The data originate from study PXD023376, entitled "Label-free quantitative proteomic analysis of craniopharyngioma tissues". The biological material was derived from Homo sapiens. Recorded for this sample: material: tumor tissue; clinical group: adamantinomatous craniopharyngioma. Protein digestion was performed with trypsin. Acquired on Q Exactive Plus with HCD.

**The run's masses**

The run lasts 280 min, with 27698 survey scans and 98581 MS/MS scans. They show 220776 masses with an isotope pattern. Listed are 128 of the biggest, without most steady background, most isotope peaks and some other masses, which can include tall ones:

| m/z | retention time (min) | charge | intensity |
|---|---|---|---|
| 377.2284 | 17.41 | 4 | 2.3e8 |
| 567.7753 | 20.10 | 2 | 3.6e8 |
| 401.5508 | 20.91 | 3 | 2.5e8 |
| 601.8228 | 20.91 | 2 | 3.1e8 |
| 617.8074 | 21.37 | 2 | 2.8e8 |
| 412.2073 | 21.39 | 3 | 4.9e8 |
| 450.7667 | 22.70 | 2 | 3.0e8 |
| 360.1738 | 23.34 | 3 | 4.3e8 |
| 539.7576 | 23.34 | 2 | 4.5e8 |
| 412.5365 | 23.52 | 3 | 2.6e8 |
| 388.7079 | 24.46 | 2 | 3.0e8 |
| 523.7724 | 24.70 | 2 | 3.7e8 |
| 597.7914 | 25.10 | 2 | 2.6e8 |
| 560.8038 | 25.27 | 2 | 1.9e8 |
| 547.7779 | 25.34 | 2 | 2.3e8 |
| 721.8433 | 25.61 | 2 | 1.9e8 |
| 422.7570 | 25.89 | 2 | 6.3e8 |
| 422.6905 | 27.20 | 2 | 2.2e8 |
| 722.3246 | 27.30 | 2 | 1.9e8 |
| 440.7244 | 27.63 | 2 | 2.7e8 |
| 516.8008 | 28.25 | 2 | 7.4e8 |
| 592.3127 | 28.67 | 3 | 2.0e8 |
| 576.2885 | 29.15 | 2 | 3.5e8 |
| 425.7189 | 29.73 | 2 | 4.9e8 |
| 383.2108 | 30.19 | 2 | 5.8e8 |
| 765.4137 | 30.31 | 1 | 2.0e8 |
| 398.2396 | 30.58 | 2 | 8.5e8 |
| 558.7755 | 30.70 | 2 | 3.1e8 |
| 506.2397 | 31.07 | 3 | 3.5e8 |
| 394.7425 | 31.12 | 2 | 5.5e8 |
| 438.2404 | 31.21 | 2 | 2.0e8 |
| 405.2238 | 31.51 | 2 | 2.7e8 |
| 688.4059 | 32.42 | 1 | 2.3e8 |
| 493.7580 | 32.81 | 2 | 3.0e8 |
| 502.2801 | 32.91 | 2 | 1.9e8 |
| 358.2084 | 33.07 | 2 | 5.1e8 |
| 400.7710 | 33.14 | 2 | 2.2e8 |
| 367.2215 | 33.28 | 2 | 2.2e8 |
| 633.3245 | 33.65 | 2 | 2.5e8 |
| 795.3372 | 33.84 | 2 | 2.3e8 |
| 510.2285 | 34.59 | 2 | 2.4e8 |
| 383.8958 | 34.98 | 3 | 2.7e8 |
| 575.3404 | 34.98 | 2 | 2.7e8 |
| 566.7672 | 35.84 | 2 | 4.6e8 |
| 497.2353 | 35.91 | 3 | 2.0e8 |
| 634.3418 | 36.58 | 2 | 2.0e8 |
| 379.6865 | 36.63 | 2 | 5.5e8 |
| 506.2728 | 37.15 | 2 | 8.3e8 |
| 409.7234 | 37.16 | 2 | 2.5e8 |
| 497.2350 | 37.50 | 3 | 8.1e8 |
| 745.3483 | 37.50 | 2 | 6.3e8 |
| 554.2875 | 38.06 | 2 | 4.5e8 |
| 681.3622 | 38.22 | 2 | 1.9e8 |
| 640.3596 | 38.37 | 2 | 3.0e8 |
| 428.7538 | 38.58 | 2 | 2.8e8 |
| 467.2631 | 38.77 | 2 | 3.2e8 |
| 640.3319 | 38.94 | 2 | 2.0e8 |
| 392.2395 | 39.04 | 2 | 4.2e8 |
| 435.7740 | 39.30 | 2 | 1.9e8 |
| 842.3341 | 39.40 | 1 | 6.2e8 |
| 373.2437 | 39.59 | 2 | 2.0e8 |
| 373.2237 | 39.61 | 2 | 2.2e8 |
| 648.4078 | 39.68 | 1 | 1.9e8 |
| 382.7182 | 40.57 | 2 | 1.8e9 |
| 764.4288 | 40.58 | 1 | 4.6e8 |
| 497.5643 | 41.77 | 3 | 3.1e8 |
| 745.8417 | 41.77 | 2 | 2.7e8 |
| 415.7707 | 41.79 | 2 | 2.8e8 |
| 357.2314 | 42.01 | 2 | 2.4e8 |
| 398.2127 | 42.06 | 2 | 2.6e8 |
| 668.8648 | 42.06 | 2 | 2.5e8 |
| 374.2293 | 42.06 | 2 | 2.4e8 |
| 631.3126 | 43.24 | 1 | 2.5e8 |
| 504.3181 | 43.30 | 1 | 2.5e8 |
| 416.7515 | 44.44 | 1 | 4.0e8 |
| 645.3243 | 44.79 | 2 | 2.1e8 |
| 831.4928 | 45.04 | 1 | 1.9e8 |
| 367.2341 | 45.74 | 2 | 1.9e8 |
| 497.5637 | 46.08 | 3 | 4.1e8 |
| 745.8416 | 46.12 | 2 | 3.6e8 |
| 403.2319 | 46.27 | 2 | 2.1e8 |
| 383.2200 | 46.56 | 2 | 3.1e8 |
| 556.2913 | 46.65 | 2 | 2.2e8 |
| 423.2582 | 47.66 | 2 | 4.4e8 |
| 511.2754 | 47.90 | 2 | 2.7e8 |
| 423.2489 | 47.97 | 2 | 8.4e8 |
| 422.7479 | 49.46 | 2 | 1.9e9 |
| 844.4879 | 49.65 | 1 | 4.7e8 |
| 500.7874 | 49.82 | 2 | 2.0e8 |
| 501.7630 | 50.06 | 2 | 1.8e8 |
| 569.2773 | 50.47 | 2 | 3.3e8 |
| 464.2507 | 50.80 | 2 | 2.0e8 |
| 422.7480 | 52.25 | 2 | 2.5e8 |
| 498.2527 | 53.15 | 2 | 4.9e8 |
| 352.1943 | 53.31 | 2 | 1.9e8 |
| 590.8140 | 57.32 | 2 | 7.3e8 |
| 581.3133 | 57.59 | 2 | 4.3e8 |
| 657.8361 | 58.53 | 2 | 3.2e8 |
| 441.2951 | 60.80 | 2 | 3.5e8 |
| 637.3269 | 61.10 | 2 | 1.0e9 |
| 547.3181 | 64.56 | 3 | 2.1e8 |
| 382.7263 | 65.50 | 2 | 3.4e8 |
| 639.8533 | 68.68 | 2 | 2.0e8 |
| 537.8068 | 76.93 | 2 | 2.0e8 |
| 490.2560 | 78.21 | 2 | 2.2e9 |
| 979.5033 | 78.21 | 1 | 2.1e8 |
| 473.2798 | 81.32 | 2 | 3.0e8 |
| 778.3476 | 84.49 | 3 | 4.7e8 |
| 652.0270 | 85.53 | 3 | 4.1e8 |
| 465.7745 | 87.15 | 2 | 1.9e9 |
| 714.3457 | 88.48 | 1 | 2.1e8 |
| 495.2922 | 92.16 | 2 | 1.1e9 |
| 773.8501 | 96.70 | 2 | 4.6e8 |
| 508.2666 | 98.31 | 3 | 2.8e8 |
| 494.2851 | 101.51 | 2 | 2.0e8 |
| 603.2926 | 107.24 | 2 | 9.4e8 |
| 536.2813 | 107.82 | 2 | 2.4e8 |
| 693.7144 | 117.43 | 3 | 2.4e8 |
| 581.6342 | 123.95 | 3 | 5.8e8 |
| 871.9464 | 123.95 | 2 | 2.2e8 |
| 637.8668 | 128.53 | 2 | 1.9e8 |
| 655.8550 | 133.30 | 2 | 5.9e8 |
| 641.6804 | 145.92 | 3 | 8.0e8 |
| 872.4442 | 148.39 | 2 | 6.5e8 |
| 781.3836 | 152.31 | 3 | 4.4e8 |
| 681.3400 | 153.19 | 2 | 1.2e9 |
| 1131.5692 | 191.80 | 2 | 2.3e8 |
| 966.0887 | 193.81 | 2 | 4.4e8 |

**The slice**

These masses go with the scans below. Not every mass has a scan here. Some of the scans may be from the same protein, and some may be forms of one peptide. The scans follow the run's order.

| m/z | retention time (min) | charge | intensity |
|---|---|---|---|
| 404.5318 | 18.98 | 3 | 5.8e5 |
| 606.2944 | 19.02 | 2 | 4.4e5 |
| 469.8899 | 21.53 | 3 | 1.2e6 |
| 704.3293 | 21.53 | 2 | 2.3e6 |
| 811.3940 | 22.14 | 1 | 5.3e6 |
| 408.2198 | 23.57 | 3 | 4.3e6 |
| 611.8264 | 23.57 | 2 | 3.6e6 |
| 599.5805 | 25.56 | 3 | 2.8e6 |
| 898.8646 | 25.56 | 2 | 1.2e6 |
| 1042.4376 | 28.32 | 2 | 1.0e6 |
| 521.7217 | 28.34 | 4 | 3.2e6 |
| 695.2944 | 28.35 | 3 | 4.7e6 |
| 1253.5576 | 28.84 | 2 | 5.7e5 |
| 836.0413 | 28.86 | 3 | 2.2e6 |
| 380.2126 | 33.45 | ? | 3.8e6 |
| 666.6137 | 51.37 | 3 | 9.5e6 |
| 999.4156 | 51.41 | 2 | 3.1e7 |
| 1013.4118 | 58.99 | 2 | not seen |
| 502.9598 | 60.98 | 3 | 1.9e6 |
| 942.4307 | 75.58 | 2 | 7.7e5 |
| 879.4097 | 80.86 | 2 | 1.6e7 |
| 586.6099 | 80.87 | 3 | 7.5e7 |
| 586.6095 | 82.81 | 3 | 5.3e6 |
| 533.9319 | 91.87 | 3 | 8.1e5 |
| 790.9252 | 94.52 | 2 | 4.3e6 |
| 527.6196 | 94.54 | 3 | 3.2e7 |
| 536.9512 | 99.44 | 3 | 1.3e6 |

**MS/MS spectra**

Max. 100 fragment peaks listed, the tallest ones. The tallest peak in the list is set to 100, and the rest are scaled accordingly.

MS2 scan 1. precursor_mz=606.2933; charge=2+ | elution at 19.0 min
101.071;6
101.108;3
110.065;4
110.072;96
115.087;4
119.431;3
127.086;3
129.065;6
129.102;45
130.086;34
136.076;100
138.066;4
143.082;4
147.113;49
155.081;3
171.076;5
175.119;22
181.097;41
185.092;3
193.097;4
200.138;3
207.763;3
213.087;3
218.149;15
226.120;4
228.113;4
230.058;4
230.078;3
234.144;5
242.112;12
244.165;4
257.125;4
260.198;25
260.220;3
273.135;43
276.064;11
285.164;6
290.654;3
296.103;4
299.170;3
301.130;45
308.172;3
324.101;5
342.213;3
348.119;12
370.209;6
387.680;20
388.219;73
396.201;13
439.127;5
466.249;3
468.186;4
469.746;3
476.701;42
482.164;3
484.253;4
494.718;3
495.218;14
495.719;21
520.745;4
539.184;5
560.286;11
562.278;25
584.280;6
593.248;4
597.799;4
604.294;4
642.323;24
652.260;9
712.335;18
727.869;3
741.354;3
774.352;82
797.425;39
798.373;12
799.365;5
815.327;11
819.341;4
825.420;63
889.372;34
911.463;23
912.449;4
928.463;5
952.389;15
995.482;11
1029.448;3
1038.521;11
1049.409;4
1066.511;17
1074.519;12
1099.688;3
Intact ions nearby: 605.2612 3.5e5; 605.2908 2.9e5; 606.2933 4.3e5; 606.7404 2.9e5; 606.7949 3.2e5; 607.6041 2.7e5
Peaks accounted for: 147.11 is y1 +K, 260.20 is y2 +I, 604.29 is y5 +NDD, 741.35 is y6 +H, 798.37 is y7 +G, 911.46 is y8 +L, 1074.52 is y9 +Y, 301.13 is b2 +HY, 952.39 is b8, 476.70 is b8^2, 129.10 is y1-H2O, 130.09 is y1-NH3, 396.20 is b3-H2O, 468.19 is b8-NH3^2, 273.14 is a2, 308.17 is int(LGH), 482.16 is int(HNDD), 101.11 is immonium K, 110.07 is immonium H, 136.08 is immonium Y
Candidates, best first:
* HYLGHNDDIK (confidence 99%)
Source protein: Echinoderm microtubule-associated protein-like 2 (EML2, O95834)

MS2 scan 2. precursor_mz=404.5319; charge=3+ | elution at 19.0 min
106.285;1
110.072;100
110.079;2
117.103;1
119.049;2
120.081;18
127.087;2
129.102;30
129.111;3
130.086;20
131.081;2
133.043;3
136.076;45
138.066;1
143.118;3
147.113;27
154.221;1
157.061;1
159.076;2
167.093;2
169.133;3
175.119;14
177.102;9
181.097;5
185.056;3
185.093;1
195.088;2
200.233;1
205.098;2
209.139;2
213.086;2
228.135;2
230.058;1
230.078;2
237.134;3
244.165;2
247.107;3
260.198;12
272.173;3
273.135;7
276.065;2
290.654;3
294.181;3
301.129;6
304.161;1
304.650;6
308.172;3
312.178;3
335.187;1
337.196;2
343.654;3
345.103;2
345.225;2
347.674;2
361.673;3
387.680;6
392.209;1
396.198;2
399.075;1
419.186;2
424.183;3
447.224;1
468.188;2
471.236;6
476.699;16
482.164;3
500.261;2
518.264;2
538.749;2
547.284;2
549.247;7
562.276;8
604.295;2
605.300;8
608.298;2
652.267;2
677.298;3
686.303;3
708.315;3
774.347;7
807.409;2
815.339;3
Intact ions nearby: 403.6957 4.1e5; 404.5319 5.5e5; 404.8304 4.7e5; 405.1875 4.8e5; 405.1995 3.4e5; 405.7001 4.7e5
The same neutral mass as scan 1, in a different charge state and at about the same time. The peaks in common include that scan's b2, b8^2, y1, y2 and y5.
Peaks accounted for: 147.11 is y1 +K, 260.20 is y2 +I, 604.30 is y5 +NDD, 301.13 is b2 +HY, 471.24 is b4 +LG, 608.30 is b5 +H, 304.65 is b5^2, 361.67 is b6^2 +N, 419.19 is b7^2 +D, 476.70 is b8^2 +D, 129.10 is y1-H2O, 130.09 is y1-NH3, 447.22 is y8-H2O^2, 468.19 is b8-NH3^2, 273.14 is a2, 167.09 is int(GH-CO), 195.09 is int(GH), 230.08 is int(ND), 308.17 is int(LGH), 345.10 is int(NDD), 482.16 is int(HNDD), 110.07 is immonium H, 136.08 is immonium Y
Candidates, best first:
* HYLGHNDDIK (confidence 99%)
Source protein: Echinoderm microtubule-associated protein-like 2 (EML2, O95834)

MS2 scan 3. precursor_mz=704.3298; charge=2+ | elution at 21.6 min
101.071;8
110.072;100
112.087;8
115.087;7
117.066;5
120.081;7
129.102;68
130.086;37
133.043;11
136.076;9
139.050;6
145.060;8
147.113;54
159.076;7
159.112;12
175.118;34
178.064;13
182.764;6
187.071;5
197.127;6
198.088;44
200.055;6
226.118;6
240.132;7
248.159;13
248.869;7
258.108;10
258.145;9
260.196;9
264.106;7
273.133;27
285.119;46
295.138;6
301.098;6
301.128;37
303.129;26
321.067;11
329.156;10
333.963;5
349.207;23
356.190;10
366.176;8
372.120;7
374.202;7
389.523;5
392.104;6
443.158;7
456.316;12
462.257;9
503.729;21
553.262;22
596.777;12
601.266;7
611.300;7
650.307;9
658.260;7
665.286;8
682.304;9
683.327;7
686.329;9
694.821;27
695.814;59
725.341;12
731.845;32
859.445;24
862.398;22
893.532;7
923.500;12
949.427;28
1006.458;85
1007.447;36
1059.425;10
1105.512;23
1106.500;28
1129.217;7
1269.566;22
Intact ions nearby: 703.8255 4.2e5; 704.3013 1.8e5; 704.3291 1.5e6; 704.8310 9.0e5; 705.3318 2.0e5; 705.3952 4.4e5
Peaks accounted for: 147.11 is y1 +K, 248.16 is y2 +T, 349.21 is y3 +T, 611.30 is y5 +FD, 725.34 is y6 +N, 862.40 is y7 +H, 949.43 is y8 +S, 1006.46 is y9 +G, 503.73 is y9^2, 1105.51 is y10 +V, 553.26 is y10^2, 596.78 is y11^2 +S, 145.06 is b2 +GS, 303.13 is b4 +AS, 1059.43 is b11, 129.10 is y1-H2O, 130.09 is y1-NH3, 198.09 is b3-H2O, 285.12 is b4-H2O, 665.29 is b8-H2O, 117.07 is a2, 695.81 is precursor-NH3^2, 159.08 is int(SA), 240.13 is int(ASV-H2O), 258.15 is int(ASV), 110.07 is immonium H, 120.08 is immonium F
Candidates, best first:
* GSASVGSHNFDTTK (confidence 99%)
Source protein: Collagen alpha-1(VI) chain (COL6A1, P12109)

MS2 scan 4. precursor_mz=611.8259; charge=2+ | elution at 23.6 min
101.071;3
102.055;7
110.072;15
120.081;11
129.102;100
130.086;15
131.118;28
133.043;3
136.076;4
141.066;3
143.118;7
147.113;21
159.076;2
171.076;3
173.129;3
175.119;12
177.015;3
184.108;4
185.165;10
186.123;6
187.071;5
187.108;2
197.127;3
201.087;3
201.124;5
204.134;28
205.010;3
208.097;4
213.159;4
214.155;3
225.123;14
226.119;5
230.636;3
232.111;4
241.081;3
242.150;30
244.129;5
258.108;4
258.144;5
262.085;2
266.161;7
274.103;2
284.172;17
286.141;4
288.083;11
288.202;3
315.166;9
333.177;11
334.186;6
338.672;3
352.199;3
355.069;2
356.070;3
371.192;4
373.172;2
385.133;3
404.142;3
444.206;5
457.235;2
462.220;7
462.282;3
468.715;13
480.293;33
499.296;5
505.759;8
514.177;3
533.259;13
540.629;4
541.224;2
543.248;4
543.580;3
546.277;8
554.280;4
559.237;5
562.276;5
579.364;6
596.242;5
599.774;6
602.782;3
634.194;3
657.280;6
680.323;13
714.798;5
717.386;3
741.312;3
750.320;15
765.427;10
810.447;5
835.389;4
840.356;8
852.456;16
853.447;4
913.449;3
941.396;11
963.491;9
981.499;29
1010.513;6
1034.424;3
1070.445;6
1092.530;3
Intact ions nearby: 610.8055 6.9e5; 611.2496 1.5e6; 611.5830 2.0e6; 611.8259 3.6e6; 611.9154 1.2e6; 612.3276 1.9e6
Peaks accounted for: 147.11 is y1 +K, 284.17 is y2 +H, 480.29 is y4 +PV, 579.36 is y5 +V, 765.43 is y7 +GE, 852.46 is y8 +S, 981.50 is y9 +E, 242.15 is b2 +LQ, 371.19 is b3 +E, 129.10 is y1-H2O, 130.09 is y1-NH3, 266.16 is y2-H2O, 462.28 is y4-H2O, 963.49 is y9-H2O, 1092.53 is y10-NH3, 546.28 is y10-H2O^2, 225.12 is b2-NH3, 214.16 is a2, 274.10 is int(ESG), 286.14 is int(GEV), 334.19 is int(PVH), 373.17 is int(SGEV), 101.07 is immonium Q, 102.06 is immonium E, 110.07 is immonium H
Candidates, best first:
* LQESGEVPVHK (confidence 99%)
Source protein: Protein lin-7 homolog A (LIN7A, O14910)

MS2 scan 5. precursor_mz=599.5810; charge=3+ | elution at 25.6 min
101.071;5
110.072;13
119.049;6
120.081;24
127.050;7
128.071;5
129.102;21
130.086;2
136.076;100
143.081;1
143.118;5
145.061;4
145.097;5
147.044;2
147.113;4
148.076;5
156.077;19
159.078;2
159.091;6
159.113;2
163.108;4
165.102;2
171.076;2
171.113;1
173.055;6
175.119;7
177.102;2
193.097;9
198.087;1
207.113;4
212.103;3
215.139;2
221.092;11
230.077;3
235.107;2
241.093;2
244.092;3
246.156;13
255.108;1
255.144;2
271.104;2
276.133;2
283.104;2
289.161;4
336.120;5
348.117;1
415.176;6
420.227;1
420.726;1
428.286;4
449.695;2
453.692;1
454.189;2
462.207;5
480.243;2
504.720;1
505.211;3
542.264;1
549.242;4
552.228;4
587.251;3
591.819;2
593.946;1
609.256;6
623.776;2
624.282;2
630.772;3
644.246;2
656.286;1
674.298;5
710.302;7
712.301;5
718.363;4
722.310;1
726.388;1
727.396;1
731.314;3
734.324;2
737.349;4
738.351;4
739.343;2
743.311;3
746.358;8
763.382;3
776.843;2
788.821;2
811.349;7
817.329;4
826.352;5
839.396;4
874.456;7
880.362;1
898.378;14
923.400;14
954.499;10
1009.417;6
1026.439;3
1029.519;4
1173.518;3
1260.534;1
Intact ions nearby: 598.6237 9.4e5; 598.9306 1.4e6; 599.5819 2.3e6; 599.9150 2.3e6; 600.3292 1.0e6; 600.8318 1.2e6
Peaks accounted for: 156.08 is y1 +H, 255.14 is y2 +V, 415.18 is y3 +C(+57.02), 552.23 is y4 +H, 609.26 is y5 +G, 710.30 is y6 +T, 811.35 is y7 +T, 898.38 is y8 +S, 449.70 is y8^2, 1026.44 is y9 +Q, 1173.52 is y10 +F, 587.25 is y10^2, 1260.53 is y11 +S, 630.77 is y11^2, 674.30 is y12^2 +S, 731.31 is y14^2 +GG, 788.82 is y15^2 +D, 817.33 is y16^2 +G, 221.09 is b2 +YG, 336.12 is b3 +D, 880.36 is y8-H2O, 1009.42 is y9-NH3, 504.72 is y9-H2O^2, 505.21 is y9-NH3^2, 722.31 is y14-H2O^2, 193.10 is a2, 127.05 is int(GS-H2O), 145.06 is int(GS), 159.08 is int(TG), 173.06 is int(GD), 207.11 is int(SF-CO), 230.08 is int(GDG), 235.11 is int(SF), 276.13 is int(FQ), 454.19 is int(GHC(+57.02)V), 101.07 is immonium Q, 110.07 is immonium H, 120.08 is immonium F, 136.08 is immonium Y
Candidates, best first:
* YGDGGSSFQSTTGHC(+57.02)VH (confidence 99%)
Source protein: Heterogeneous nuclear ribonucleoprotein H2 (HNRNPH2, P55795)

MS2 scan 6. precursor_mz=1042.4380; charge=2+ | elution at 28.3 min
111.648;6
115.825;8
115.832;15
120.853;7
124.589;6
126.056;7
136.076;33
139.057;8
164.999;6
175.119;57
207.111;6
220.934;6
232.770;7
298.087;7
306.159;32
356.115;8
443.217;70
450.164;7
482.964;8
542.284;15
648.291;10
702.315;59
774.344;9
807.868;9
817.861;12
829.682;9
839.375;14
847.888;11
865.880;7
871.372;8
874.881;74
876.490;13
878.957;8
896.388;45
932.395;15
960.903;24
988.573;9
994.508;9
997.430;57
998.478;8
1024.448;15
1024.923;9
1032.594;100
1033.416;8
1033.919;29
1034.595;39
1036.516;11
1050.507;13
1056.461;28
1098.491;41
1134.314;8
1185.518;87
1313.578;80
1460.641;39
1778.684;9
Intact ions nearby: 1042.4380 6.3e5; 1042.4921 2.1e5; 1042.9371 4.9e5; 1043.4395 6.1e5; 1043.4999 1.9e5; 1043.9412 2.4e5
Relative to scan 5, the neutral mass is about 287.14 Da heavier. Moved by the same mass: that scan's y1 to 443.22 (y3 here), y2 to 542.28 (y4 here), y3 to 702.32 (y5 here), y4 to 839.38 (y6 here), y5 to 896.39 (y7 here).
Peaks accounted for: 175.12 is y1 +R, 306.16 is y2 +M, 443.22 is y3 +H, 542.28 is y4 +V, 702.32 is y5 +C(+57.02), 839.38 is y6 +H, 896.39 is y7 +G, 997.43 is y8 +T, 1098.49 is y9 +T, 1185.52 is y10 +S, 1313.58 is y11 +Q, 1460.64 is y12 +F, 774.34 is y13^2 +S, 817.86 is y14^2 +S, 874.88 is y16^2 +GG, 932.40 is y17^2 +D, 960.90 is y18^2 +G, 450.16 is b5, 648.29 is y11-H2O^2, 865.88 is y16-H2O^2, 1033.92 is precursor-NH3^2, 136.08 is immonium Y
Candidates, best first:
* YGDGGSSFQSTTGHC(+57.02)VHMR (confidence 99%)
Source protein: Heterogeneous nuclear ribonucleoprotein H2 (HNRNPH2, P55795)

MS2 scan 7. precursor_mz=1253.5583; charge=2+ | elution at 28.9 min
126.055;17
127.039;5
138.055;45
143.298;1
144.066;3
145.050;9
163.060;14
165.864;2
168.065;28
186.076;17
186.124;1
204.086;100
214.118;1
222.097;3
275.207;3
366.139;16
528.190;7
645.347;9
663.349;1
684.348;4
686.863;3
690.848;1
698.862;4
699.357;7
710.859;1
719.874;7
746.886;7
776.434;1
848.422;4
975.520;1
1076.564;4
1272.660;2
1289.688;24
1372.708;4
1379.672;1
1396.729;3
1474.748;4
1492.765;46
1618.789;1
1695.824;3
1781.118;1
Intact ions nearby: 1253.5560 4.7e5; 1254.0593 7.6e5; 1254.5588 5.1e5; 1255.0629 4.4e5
Peaks accounted for: 275.21 is y2 +KK, 663.35 is y5 +C(+57.02)ID, 776.43 is y6 +I, 975.52 is y8 +AQ, 214.12 is b2 +NV, 186.12 is a2, 138.06 is ox HexNAc fragment, 144.07 is ox HexNAc fragment, 168.07 is ox HexNAc-2H2O, 186.08 is ox HexNAc-H2O, 204.09 is ox HexNAc, 366.14 is ox HexHexNAc, 528.19 is ox Hex2HexNAc, 746.89 is Y1^2, 848.42 is Y2^2, 1289.69 is Y0, 1492.77 is Y1
Candidates, best first:
* N(+1216.42)VTAQIC(+57.02)IDKK (confidence 90%)
Source protein: Collagen alpha-1(VI) chain (COL6A1, P12109)

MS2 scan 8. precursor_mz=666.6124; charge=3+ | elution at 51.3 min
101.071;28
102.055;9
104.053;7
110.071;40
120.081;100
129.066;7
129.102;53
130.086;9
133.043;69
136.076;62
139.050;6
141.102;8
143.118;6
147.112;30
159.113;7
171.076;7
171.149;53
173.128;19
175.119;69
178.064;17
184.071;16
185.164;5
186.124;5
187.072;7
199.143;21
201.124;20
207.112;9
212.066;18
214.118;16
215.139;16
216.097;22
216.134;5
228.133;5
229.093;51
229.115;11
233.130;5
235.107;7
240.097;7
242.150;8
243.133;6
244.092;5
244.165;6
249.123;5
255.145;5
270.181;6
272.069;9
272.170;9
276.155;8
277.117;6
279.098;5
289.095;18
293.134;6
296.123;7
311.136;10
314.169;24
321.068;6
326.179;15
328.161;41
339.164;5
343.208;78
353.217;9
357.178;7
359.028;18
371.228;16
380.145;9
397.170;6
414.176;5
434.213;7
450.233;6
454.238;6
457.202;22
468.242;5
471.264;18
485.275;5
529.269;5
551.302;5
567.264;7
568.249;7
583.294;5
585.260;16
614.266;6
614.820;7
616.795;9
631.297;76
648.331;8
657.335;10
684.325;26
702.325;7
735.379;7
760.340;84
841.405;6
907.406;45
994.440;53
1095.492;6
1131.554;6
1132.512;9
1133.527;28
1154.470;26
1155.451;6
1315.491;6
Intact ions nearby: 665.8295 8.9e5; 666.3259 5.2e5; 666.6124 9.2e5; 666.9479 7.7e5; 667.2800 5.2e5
Peaks accounted for: 175.12 is y1 +R, 343.21 is y3 +PA, 471.26 is y4 +Q, 631.30 is y5 +C(+57.02), 760.34 is y6 +E, 907.41 is y7 +F, 994.44 is y8 +S, 1154.47 is y9 +C(+57.02), 229.09 is b2 +NN, 328.16 is b3 +V, 457.20 is b4 +E, 585.26 is b5 +Q, 684.33 is b6 +V, 326.18 is y3-NH3, 454.24 is y4-NH3, 614.27 is y5-NH3, 212.07 is b2-NH3, 311.14 is b3-NH3, 186.12 is int(NV-CO), 207.11 is int(SF-CO), 214.12 is int(NV), 228.13 is int(QV), 235.11 is int(SF), 249.12 is int(FE-CO), 277.12 is int(FE), 289.10 is int(C(+57.02)Q), 321.07 is int(C(+57.02)C(+57.02)), 339.16 is int(VEQ-H2O), 357.18 is int(VEQ), 101.07 is immonium Q, 102.06 is immonium E, 120.08 is immonium F, 133.04 is immonium C(cam)
Candidates, best first:
* NNVEQVC(+57.02)C(+57.02)SFEC(+57.02)QPAR (confidence 99%)
Source protein: Collagen alpha-1(VI) chain (COL6A1, P12109)

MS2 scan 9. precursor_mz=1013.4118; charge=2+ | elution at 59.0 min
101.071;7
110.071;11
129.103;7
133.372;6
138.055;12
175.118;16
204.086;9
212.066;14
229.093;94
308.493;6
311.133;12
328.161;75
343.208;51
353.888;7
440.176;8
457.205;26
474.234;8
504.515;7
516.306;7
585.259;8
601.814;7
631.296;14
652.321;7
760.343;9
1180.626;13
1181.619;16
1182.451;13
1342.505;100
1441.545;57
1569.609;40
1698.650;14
Compared with scan 8, the neutral mass is about 27.99 Da heavier. Recurring here: that scan's b2, b3, b4, b5, y1, y3, y5 and y6. Moved by the same mass: scan 8's y9 to 1182.45.
Peaks accounted for: 175.12 is y1 +R, 343.21 is y3 +PA, 631.30 is y5 +C(+57.02)Q, 760.34 is y6 +E, 1182.45 is y9 +C(+57.02)S(+27.99)F, 1342.51 is y10 +C(+57.02), 1441.55 is y11 +V, 1569.61 is y12 +Q, 1698.65 is y13 +E, 229.09 is b2 +NN, 328.16 is b3 +V, 457.21 is b4 +E, 585.26 is b5 +Q, 212.07 is b2-NH3, 311.13 is b3-NH3, 440.18 is b4-NH3, 101.07 is immonium Q
Candidates, best first:
* NNVEQVC(+57.02)C(+57.02)S(+27.99)FEC(+57.02)QPAR (confidence 85%)
Source protein: Collagen alpha-1(VI) chain (COL6A1, P12109)

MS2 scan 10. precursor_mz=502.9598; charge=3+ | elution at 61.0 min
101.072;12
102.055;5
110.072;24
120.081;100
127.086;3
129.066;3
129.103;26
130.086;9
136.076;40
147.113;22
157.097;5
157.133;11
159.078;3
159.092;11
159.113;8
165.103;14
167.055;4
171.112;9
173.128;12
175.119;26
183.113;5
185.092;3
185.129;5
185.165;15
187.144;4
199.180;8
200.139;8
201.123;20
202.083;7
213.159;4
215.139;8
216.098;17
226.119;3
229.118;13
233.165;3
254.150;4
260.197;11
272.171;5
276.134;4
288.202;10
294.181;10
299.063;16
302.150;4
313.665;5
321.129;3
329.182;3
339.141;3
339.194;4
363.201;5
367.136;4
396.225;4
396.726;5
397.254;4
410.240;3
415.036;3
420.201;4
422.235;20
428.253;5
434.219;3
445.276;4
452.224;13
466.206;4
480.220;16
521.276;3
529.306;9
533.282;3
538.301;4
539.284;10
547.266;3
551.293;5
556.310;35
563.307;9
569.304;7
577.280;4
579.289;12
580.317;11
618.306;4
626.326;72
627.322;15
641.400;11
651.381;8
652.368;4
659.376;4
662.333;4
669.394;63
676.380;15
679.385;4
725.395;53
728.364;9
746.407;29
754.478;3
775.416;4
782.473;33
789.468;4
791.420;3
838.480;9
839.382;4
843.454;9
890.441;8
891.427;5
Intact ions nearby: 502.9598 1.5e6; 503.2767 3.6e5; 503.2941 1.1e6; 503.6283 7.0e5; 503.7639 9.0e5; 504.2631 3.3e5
Peaks accounted for: 147.11 is y1 +K, 260.20 is y2 +L, 397.25 is y3 +H, 569.30 is y5 +GS(+27.99), 626.33 is y6 +G, 313.67 is y6^2, 725.40 is y7 +V, 363.20 is y7^2, 838.48 is y8 +L, 428.25 is b4, 556.31 is b5 +Q, 669.39 is b6 +L, 782.47 is b7 +L, 129.10 is y1-H2O, 130.09 is y1-NH3, 551.29 is y5-H2O, 410.24 is b4-H2O, 538.30 is b5-H2O, 539.28 is b5-NH3, 651.38 is b6-H2O, 652.37 is b6-NH3, 641.40 is a6, 754.48 is a7, 367.14 is int(GGS(+27.99)H), 101.07 is immonium Q, 102.06 is immonium E, 110.07 is immonium H
Candidates, best first:
* KGLEQLLVGGS(+27.99)HLK (confidence 85%)
Source protein: Collagen alpha-1(VI) chain (COL6A1, P12109)

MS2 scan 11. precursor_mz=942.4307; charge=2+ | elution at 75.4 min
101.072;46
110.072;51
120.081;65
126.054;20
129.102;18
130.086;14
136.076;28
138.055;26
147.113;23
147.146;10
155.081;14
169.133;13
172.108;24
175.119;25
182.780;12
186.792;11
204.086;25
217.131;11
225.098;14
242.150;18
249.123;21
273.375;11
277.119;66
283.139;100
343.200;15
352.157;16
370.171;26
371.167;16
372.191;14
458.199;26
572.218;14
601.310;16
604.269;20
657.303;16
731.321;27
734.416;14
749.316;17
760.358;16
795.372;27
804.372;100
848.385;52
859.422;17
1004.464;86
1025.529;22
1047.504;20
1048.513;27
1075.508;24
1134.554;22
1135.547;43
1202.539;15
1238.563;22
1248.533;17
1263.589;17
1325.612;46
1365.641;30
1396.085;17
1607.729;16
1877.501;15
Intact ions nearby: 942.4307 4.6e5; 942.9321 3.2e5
Peaks accounted for: 371.17 is y3 +HSQ, 458.20 is y4 +S, 749.32 is y6 +QY, 848.39 is y7 +V, 1004.46 is y9 +GV, 1075.51 is y10 +A, 1238.56 is y11 +Y, 1325.61 is y12 +S, 1607.73 is y15 +PGQ, 804.37 is y15^2, 277.12 is b2 +FE, 1135.55 is b11, 1263.59 is b12 +Q, 731.32 is y6-H2O, 795.37 is y15-H2O^2, 249.12 is a2, 155.08 is int(PG), 225.10 is int(SH), 283.14 is int(PGQ), 370.17 is int(PGQS), 604.27 is int(PGQSYA), 101.07 is immonium Q, 110.07 is immonium H, 120.08 is immonium F, 136.08 is immonium Y
Candidates, best first:
* FEPGQSYAGVVQYSHSQ (confidence 99%)
Source protein: Collagen alpha-1(VI) chain (COL6A1, P12109)

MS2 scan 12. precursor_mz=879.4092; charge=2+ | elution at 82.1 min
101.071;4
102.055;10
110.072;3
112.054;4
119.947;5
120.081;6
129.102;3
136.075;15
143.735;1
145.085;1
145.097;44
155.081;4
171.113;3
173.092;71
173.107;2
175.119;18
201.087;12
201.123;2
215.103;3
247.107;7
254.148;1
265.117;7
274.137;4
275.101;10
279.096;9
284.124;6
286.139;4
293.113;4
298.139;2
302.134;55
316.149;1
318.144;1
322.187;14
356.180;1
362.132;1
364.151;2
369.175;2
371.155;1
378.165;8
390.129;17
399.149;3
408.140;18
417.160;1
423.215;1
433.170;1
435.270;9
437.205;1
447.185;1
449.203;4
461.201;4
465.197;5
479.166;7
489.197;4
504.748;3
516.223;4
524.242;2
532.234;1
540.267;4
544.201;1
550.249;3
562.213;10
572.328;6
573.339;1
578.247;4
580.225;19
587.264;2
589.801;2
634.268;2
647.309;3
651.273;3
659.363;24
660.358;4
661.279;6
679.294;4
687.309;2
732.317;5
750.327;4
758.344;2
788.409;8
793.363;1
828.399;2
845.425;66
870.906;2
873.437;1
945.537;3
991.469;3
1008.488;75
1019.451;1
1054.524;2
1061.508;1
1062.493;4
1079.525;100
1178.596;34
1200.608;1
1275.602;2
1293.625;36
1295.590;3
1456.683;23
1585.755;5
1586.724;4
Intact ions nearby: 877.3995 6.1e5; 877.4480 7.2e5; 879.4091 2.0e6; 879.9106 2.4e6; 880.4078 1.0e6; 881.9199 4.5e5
Peaks accounted for: 175.12 is y1 +R, 322.19 is y2 +F, 435.27 is y3 +L, 572.33 is y4 +H, 659.36 is y5 +S, 788.41 is y6 +E, 845.43 is y7 +G, 423.22 is y7^2, 1008.49 is y8 +Y, 504.75 is y8^2, 1079.53 is y9 +A, 540.27 is y9^2, 1178.60 is y10 +V, 589.80 is y10^2, 1293.63 is y11 +D, 647.31 is y11^2, 1456.68 is y12 +Y, 793.36 is y13^2 +E, 173.09 is b2 +TA, 302.13 is b3 +E, 465.20 is b4 +Y, 580.23 is b5 +D, 679.29 is b6 +V, 750.33 is b7 +A, 828.40 is y7-NH3, 991.47 is y8-NH3, 1061.51 is y9-H2O, 1062.49 is y9-NH3, 1275.60 is y11-H2O, 155.08 is b2-H2O, 284.12 is b3-H2O, 447.19 is b4-H2O, 562.21 is b5-H2O, 661.28 is b6-H2O, 732.32 is b7-H2O, 145.10 is a2, 274.14 is a3, 437.21 is a4, 870.91 is precursor-NH3^2, 171.11 is int(VA), 201.09 is int(AE), 215.10 is int(DV), 265.12 is int(EY-CO), 275.10 is int(EY-H2O), 279.10 is int(YD), 286.14 is int(DVA), 293.11 is int(EY), 364.15 is int(AEY), 378.17 is int(YDV), 390.13 is int(EYD-H2O), 408.14 is int(EYD), 449.20 is int(YDVA), 102.06 is immonium E, 110.07 is immonium H, 120.08 is immonium F, 136.08 is immonium Y
Candidates, best first:
* TAEYDVAYGESHLFR (confidence 99%)
Source protein: Collagen alpha-1(VI) chain (COL6A1, P12109)

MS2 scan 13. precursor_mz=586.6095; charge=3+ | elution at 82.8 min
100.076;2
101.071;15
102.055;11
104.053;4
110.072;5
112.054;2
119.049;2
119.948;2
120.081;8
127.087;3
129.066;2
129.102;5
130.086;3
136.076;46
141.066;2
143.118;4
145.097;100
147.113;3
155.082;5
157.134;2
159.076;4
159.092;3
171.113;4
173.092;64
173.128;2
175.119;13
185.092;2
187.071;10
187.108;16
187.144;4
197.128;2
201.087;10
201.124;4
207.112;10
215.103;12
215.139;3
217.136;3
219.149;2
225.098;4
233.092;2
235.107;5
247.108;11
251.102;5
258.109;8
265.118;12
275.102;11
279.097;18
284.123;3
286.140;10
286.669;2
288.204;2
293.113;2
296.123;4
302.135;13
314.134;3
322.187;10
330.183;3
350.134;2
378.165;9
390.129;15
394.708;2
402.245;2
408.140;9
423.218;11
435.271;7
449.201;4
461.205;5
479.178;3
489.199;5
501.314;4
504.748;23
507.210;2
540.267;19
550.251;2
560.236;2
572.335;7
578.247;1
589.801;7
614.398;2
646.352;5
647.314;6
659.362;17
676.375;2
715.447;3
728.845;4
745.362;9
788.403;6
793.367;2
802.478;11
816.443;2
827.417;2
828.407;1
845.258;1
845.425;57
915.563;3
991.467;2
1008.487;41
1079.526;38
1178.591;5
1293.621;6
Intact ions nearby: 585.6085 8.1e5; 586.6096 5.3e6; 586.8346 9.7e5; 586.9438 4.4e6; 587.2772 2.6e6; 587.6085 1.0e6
Same neutral mass as scan 12, in a different charge state. Shared peaks include scan 12's y8^2, y9, y9^2, y10, y10^2, y11, y11^2 and y13^2.
Peaks accounted for: 175.12 is y1 +R, 322.19 is y2 +F, 435.27 is y3 +L, 572.34 is y4 +H, 286.67 is y4^2, 659.36 is y5 +S, 330.18 is y5^2, 788.40 is y6 +E, 394.71 is y6^2, 845.43 is y7 +G, 423.22 is y7^2, 1008.49 is y8 +Y, 504.75 is y8^2, 1079.53 is y9 +A, 540.27 is y9^2, 1178.59 is y10 +V, 589.80 is y10^2, 1293.62 is y11 +D, 647.31 is y11^2, 728.85 is y12^2 +Y, 793.37 is y13^2 +E, 173.09 is b2 +TA, 302.14 is b3 +E, 827.42 is y7-H2O, 828.41 is y7-NH3, 991.47 is y8-NH3, 155.08 is b2-H2O, 284.12 is b3-H2O, 145.10 is a2, 143.12 is int(VA-CO), 159.08 is int(GE-CO), 171.11 is int(VA), 187.07 is int(GE), 187.11 is int(DV-CO), 201.09 is int(AE), 207.11 is int(AY-CO), 215.10 is int(DV), 225.10 is int(SH), 235.11 is int(AY), 251.10 is int(YD-CO), 265.12 is int(EY-CO), 275.10 is int(EY-H2O), 279.10 is int(YD), 286.14 is int(DVA), 293.11 is int(EY), 350.13 is int(YGE), 378.17 is int(YDV), 390.13 is int(EYD-H2O), 408.14 is int(EYD), 449.20 is int(YDVA), 479.18 is int(AEYD), 507.21 is int(EYDV), 102.06 is immonium E, 110.07 is immonium H, 120.08 is immonium F, 136.08 is immonium Y
Candidates, best first:
* TAEYDVAYGESHLFR (confidence 99%)
Source protein: Collagen alpha-1(VI) chain (COL6A1, P12109)

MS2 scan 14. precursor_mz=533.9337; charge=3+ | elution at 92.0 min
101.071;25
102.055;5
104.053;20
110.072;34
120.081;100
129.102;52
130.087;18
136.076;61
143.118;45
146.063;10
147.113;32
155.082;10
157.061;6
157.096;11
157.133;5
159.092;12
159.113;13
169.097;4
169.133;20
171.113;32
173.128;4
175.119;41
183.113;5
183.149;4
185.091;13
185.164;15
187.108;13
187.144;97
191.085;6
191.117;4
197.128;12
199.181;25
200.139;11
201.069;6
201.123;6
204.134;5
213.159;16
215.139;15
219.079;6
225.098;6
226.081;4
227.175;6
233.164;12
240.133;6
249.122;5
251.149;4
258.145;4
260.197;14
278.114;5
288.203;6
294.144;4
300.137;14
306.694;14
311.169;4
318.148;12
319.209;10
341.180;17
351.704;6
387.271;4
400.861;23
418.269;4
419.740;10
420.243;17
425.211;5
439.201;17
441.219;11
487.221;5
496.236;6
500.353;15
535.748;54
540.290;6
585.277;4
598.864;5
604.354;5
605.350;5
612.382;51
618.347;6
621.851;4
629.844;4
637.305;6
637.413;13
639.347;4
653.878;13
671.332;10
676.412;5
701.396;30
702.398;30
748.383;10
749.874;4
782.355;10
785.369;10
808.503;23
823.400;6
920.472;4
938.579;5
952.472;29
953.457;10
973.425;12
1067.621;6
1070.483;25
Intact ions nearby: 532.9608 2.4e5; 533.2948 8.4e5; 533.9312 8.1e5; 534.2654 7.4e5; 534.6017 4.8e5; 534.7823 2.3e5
Peaks accounted for: 175.12 is y1 +R, 441.22 is y3 +HE, 540.29 is y4 +V, 671.33 is y5 +M, 785.37 is y6 +N, 973.43 is y8 +GM, 487.22 is y8^2, 1070.48 is y9 +P, 535.75 is y9^2, 585.28 is y10^2 +V, 219.08 is b2 +MS, 318.15 is b3 +V, 201.07 is b2-H2O, 300.14 is b3-H2O, 191.09 is a2, 102.06 is immonium E, 104.05 is immonium M, 110.07 is immonium H
Candidates, best first:
* MSVIVPGMNMVHER (confidence 99%)
Source protein: Tubby protein homolog (TUB, P50607)

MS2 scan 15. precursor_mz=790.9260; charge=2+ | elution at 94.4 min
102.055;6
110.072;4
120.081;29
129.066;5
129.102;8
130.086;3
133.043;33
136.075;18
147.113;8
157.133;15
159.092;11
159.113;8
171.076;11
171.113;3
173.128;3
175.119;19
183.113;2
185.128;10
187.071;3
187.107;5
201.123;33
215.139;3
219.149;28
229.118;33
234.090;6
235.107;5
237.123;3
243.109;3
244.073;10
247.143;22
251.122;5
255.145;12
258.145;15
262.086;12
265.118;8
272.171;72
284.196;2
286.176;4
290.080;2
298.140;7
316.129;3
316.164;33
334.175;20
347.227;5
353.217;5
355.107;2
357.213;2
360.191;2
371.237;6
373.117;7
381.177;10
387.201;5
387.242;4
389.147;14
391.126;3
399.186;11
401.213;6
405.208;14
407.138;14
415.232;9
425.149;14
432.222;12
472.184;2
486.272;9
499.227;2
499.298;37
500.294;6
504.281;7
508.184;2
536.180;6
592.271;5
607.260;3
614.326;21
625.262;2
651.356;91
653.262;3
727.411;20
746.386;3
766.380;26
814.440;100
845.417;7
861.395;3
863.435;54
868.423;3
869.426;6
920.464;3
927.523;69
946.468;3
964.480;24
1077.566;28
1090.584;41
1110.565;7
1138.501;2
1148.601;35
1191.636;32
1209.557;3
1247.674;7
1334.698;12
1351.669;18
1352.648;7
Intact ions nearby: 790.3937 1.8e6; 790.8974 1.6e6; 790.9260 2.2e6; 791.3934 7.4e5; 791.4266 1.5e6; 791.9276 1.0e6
Peaks accounted for: 175.12 is y1 +R, 272.17 is y2 +P, 401.21 is y3 +E, 651.36 is y5 +HL, 766.38 is y6 +D, 863.44 is y7 +P, 432.22 is y7^2, 964.48 is y8 +T, 1077.57 is y9 +I, 1148.60 is y10 +A, 1247.67 is y11 +V, 1334.70 is y12 +S, 247.14 is b2 +VF, 334.18 is b3 +S, 504.28 is b5 +VA, 255.15 is y2-NH3, 845.42 is y7-H2O, 946.47 is y8-H2O, 316.16 is b3-H2O, 415.23 is b4-H2O, 486.27 is b5-H2O, 219.15 is a2, 157.13 is int(AI-CO), 159.11 is int(SV-CO), 171.11 is int(VA), 185.13 is int(AI), 187.11 is int(SV), 215.14 is int(IT), 235.11 is int(FS), 258.15 is int(SVA), 284.20 is int(VAI), 286.18 is int(AIT), 592.27 is int(PDHLE), 102.06 is immonium E, 110.07 is immonium H, 120.08 is immonium F
Candidates, best first:
* VFSVAITPDHLEPR (confidence 99%)
Source protein: Collagen alpha-1(VI) chain (COL6A1, P12109)

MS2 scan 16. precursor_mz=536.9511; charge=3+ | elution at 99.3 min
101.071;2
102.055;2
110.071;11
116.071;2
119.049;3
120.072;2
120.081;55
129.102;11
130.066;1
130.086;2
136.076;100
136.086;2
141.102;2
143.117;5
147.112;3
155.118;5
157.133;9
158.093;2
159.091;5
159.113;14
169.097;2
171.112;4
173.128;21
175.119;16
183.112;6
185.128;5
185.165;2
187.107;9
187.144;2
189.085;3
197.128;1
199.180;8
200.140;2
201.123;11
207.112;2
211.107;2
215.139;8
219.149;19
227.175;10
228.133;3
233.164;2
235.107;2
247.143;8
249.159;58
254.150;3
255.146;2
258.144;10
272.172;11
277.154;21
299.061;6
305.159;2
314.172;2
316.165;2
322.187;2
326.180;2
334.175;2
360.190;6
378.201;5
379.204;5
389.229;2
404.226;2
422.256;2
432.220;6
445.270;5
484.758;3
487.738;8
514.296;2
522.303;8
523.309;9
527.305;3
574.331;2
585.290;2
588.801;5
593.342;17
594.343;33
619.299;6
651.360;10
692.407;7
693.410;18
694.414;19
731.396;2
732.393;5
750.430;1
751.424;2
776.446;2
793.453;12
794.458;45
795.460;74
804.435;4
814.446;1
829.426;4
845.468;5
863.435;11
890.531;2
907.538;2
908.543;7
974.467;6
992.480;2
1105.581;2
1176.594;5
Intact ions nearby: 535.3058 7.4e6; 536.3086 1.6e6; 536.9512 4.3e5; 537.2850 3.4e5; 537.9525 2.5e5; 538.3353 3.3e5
Compared with scan 15, this peptide measures about 27.99 Da heavier. The peaks in common include scan 15's b2, b3, y1, y2, y5, y7 and y7^2. Shifted by that mass: that scan's y8 to 992.48, y10 to 1176.59.
Peaks accounted for: 175.12 is y1 +R, 272.17 is y2 +P, 514.30 is y4 +LE, 651.36 is y5 +H, 326.18 is y5^2, 863.44 is y7 +PD, 432.22 is y7^2, 992.48 is y8 +T(+27.99), 1176.59 is y10 +AI, 588.80 is y10^2, 247.14 is b2 +VF, 334.18 is b3 +S, 158.09 is y1-NH3, 255.15 is y2-NH3, 974.47 is y8-H2O, 487.74 is y8-H2O^2, 316.17 is b3-H2O, 219.15 is a2, 258.14 is int(SVA), 314.17 is int(AIT(+27.99)), 102.06 is immonium E, 110.07 is immonium H, 120.08 is immonium F
Candidates, best first:
* VFSVAIT(+27.99)PDHLEPR (confidence 75%)
Source protein: Collagen alpha-1(VI) chain (COL6A1, P12109), if the peptide is right

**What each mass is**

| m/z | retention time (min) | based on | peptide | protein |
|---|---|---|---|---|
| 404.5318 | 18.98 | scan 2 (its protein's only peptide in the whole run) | HYLGHNDDIK | EML2 (rests on one peptide) |
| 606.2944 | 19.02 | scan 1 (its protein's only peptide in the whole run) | HYLGHNDDIK | EML2 (rests on one peptide) |
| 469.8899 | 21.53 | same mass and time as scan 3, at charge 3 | GSASVGSHNFDTTK | COL6A1 |
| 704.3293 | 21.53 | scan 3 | GSASVGSHNFDTTK | COL6A1 |
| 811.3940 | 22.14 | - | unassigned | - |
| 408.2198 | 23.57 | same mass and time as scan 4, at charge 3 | LQESGEVPVHK | LIN7A |
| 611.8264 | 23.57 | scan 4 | LQESGEVPVHK | LIN7A |
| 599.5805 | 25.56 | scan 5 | YGDGGSSFQSTTGHC(+57.02)VH | HNRNPH2 |
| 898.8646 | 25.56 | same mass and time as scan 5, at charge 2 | YGDGGSSFQSTTGHC(+57.02)VH | HNRNPH2 |
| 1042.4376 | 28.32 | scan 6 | YGDGGSSFQSTTGHC(+57.02)VHMR | HNRNPH2 |
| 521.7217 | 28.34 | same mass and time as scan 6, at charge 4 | YGDGGSSFQSTTGHC(+57.02)VHMR | HNRNPH2 |
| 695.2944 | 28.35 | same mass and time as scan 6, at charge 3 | YGDGGSSFQSTTGHC(+57.02)VHMR | HNRNPH2 |
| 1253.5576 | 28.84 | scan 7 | N(+1216.42)VTAQIC(+57.02)IDKK | COL6A1 |
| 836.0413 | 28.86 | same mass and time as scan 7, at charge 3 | N(+1216.42)VTAQIC(+57.02)IDKK | COL6A1 |
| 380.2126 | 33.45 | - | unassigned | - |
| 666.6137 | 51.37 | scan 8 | NNVEQVC(+57.02)C(+57.02)SFEC(+57.02)QPAR | COL6A1 |
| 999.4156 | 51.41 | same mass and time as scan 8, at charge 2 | NNVEQVC(+57.02)C(+57.02)SFEC(+57.02)QPAR | COL6A1 |
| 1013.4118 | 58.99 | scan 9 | NNVEQVC(+57.02)C(+57.02)S(+27.99)FEC(+57.02)QPAR | COL6A1 |
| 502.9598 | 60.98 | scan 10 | KGLEQLLVGGS(+27.99)HLK | COL6A1 |
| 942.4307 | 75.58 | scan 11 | FEPGQSYAGVVQYSHSQ | COL6A1 |
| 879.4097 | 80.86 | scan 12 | TAEYDVAYGESHLFR | COL6A1 |
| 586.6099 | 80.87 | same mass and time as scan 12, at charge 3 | TAEYDVAYGESHLFR | COL6A1 |
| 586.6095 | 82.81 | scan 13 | TAEYDVAYGESHLFR | COL6A1 |
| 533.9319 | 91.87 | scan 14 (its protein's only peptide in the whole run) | MSVIVPGMNMVHER | TUB (rests on one peptide) |
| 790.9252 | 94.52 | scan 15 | VFSVAITPDHLEPR | COL6A1 |
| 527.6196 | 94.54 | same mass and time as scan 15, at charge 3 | VFSVAITPDHLEPR | COL6A1 |
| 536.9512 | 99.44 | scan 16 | VFSVAIT(+27.99)PDHLEPR (uncertain) | COL6A1, if the peptide is right |

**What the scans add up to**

- Scans 3, 7, 8, 9, 10, 11, 12, 13 and 15: 7 peptides of Collagen alpha-1(VI) chain (COL6A1, P12109). These scans cover residues 135-148, 186-199, 241-256, 653-669, 804-814, 836-849 and 991-1005 of its 1028 residues. Scan 16 may belong here too.
- Scans 5 and 6: 2 peptides of Heterogeneous nuclear ribonucleoprotein H2 (HNRNPH2, P55795). These scans cover residues 276-294 of its 449 residues.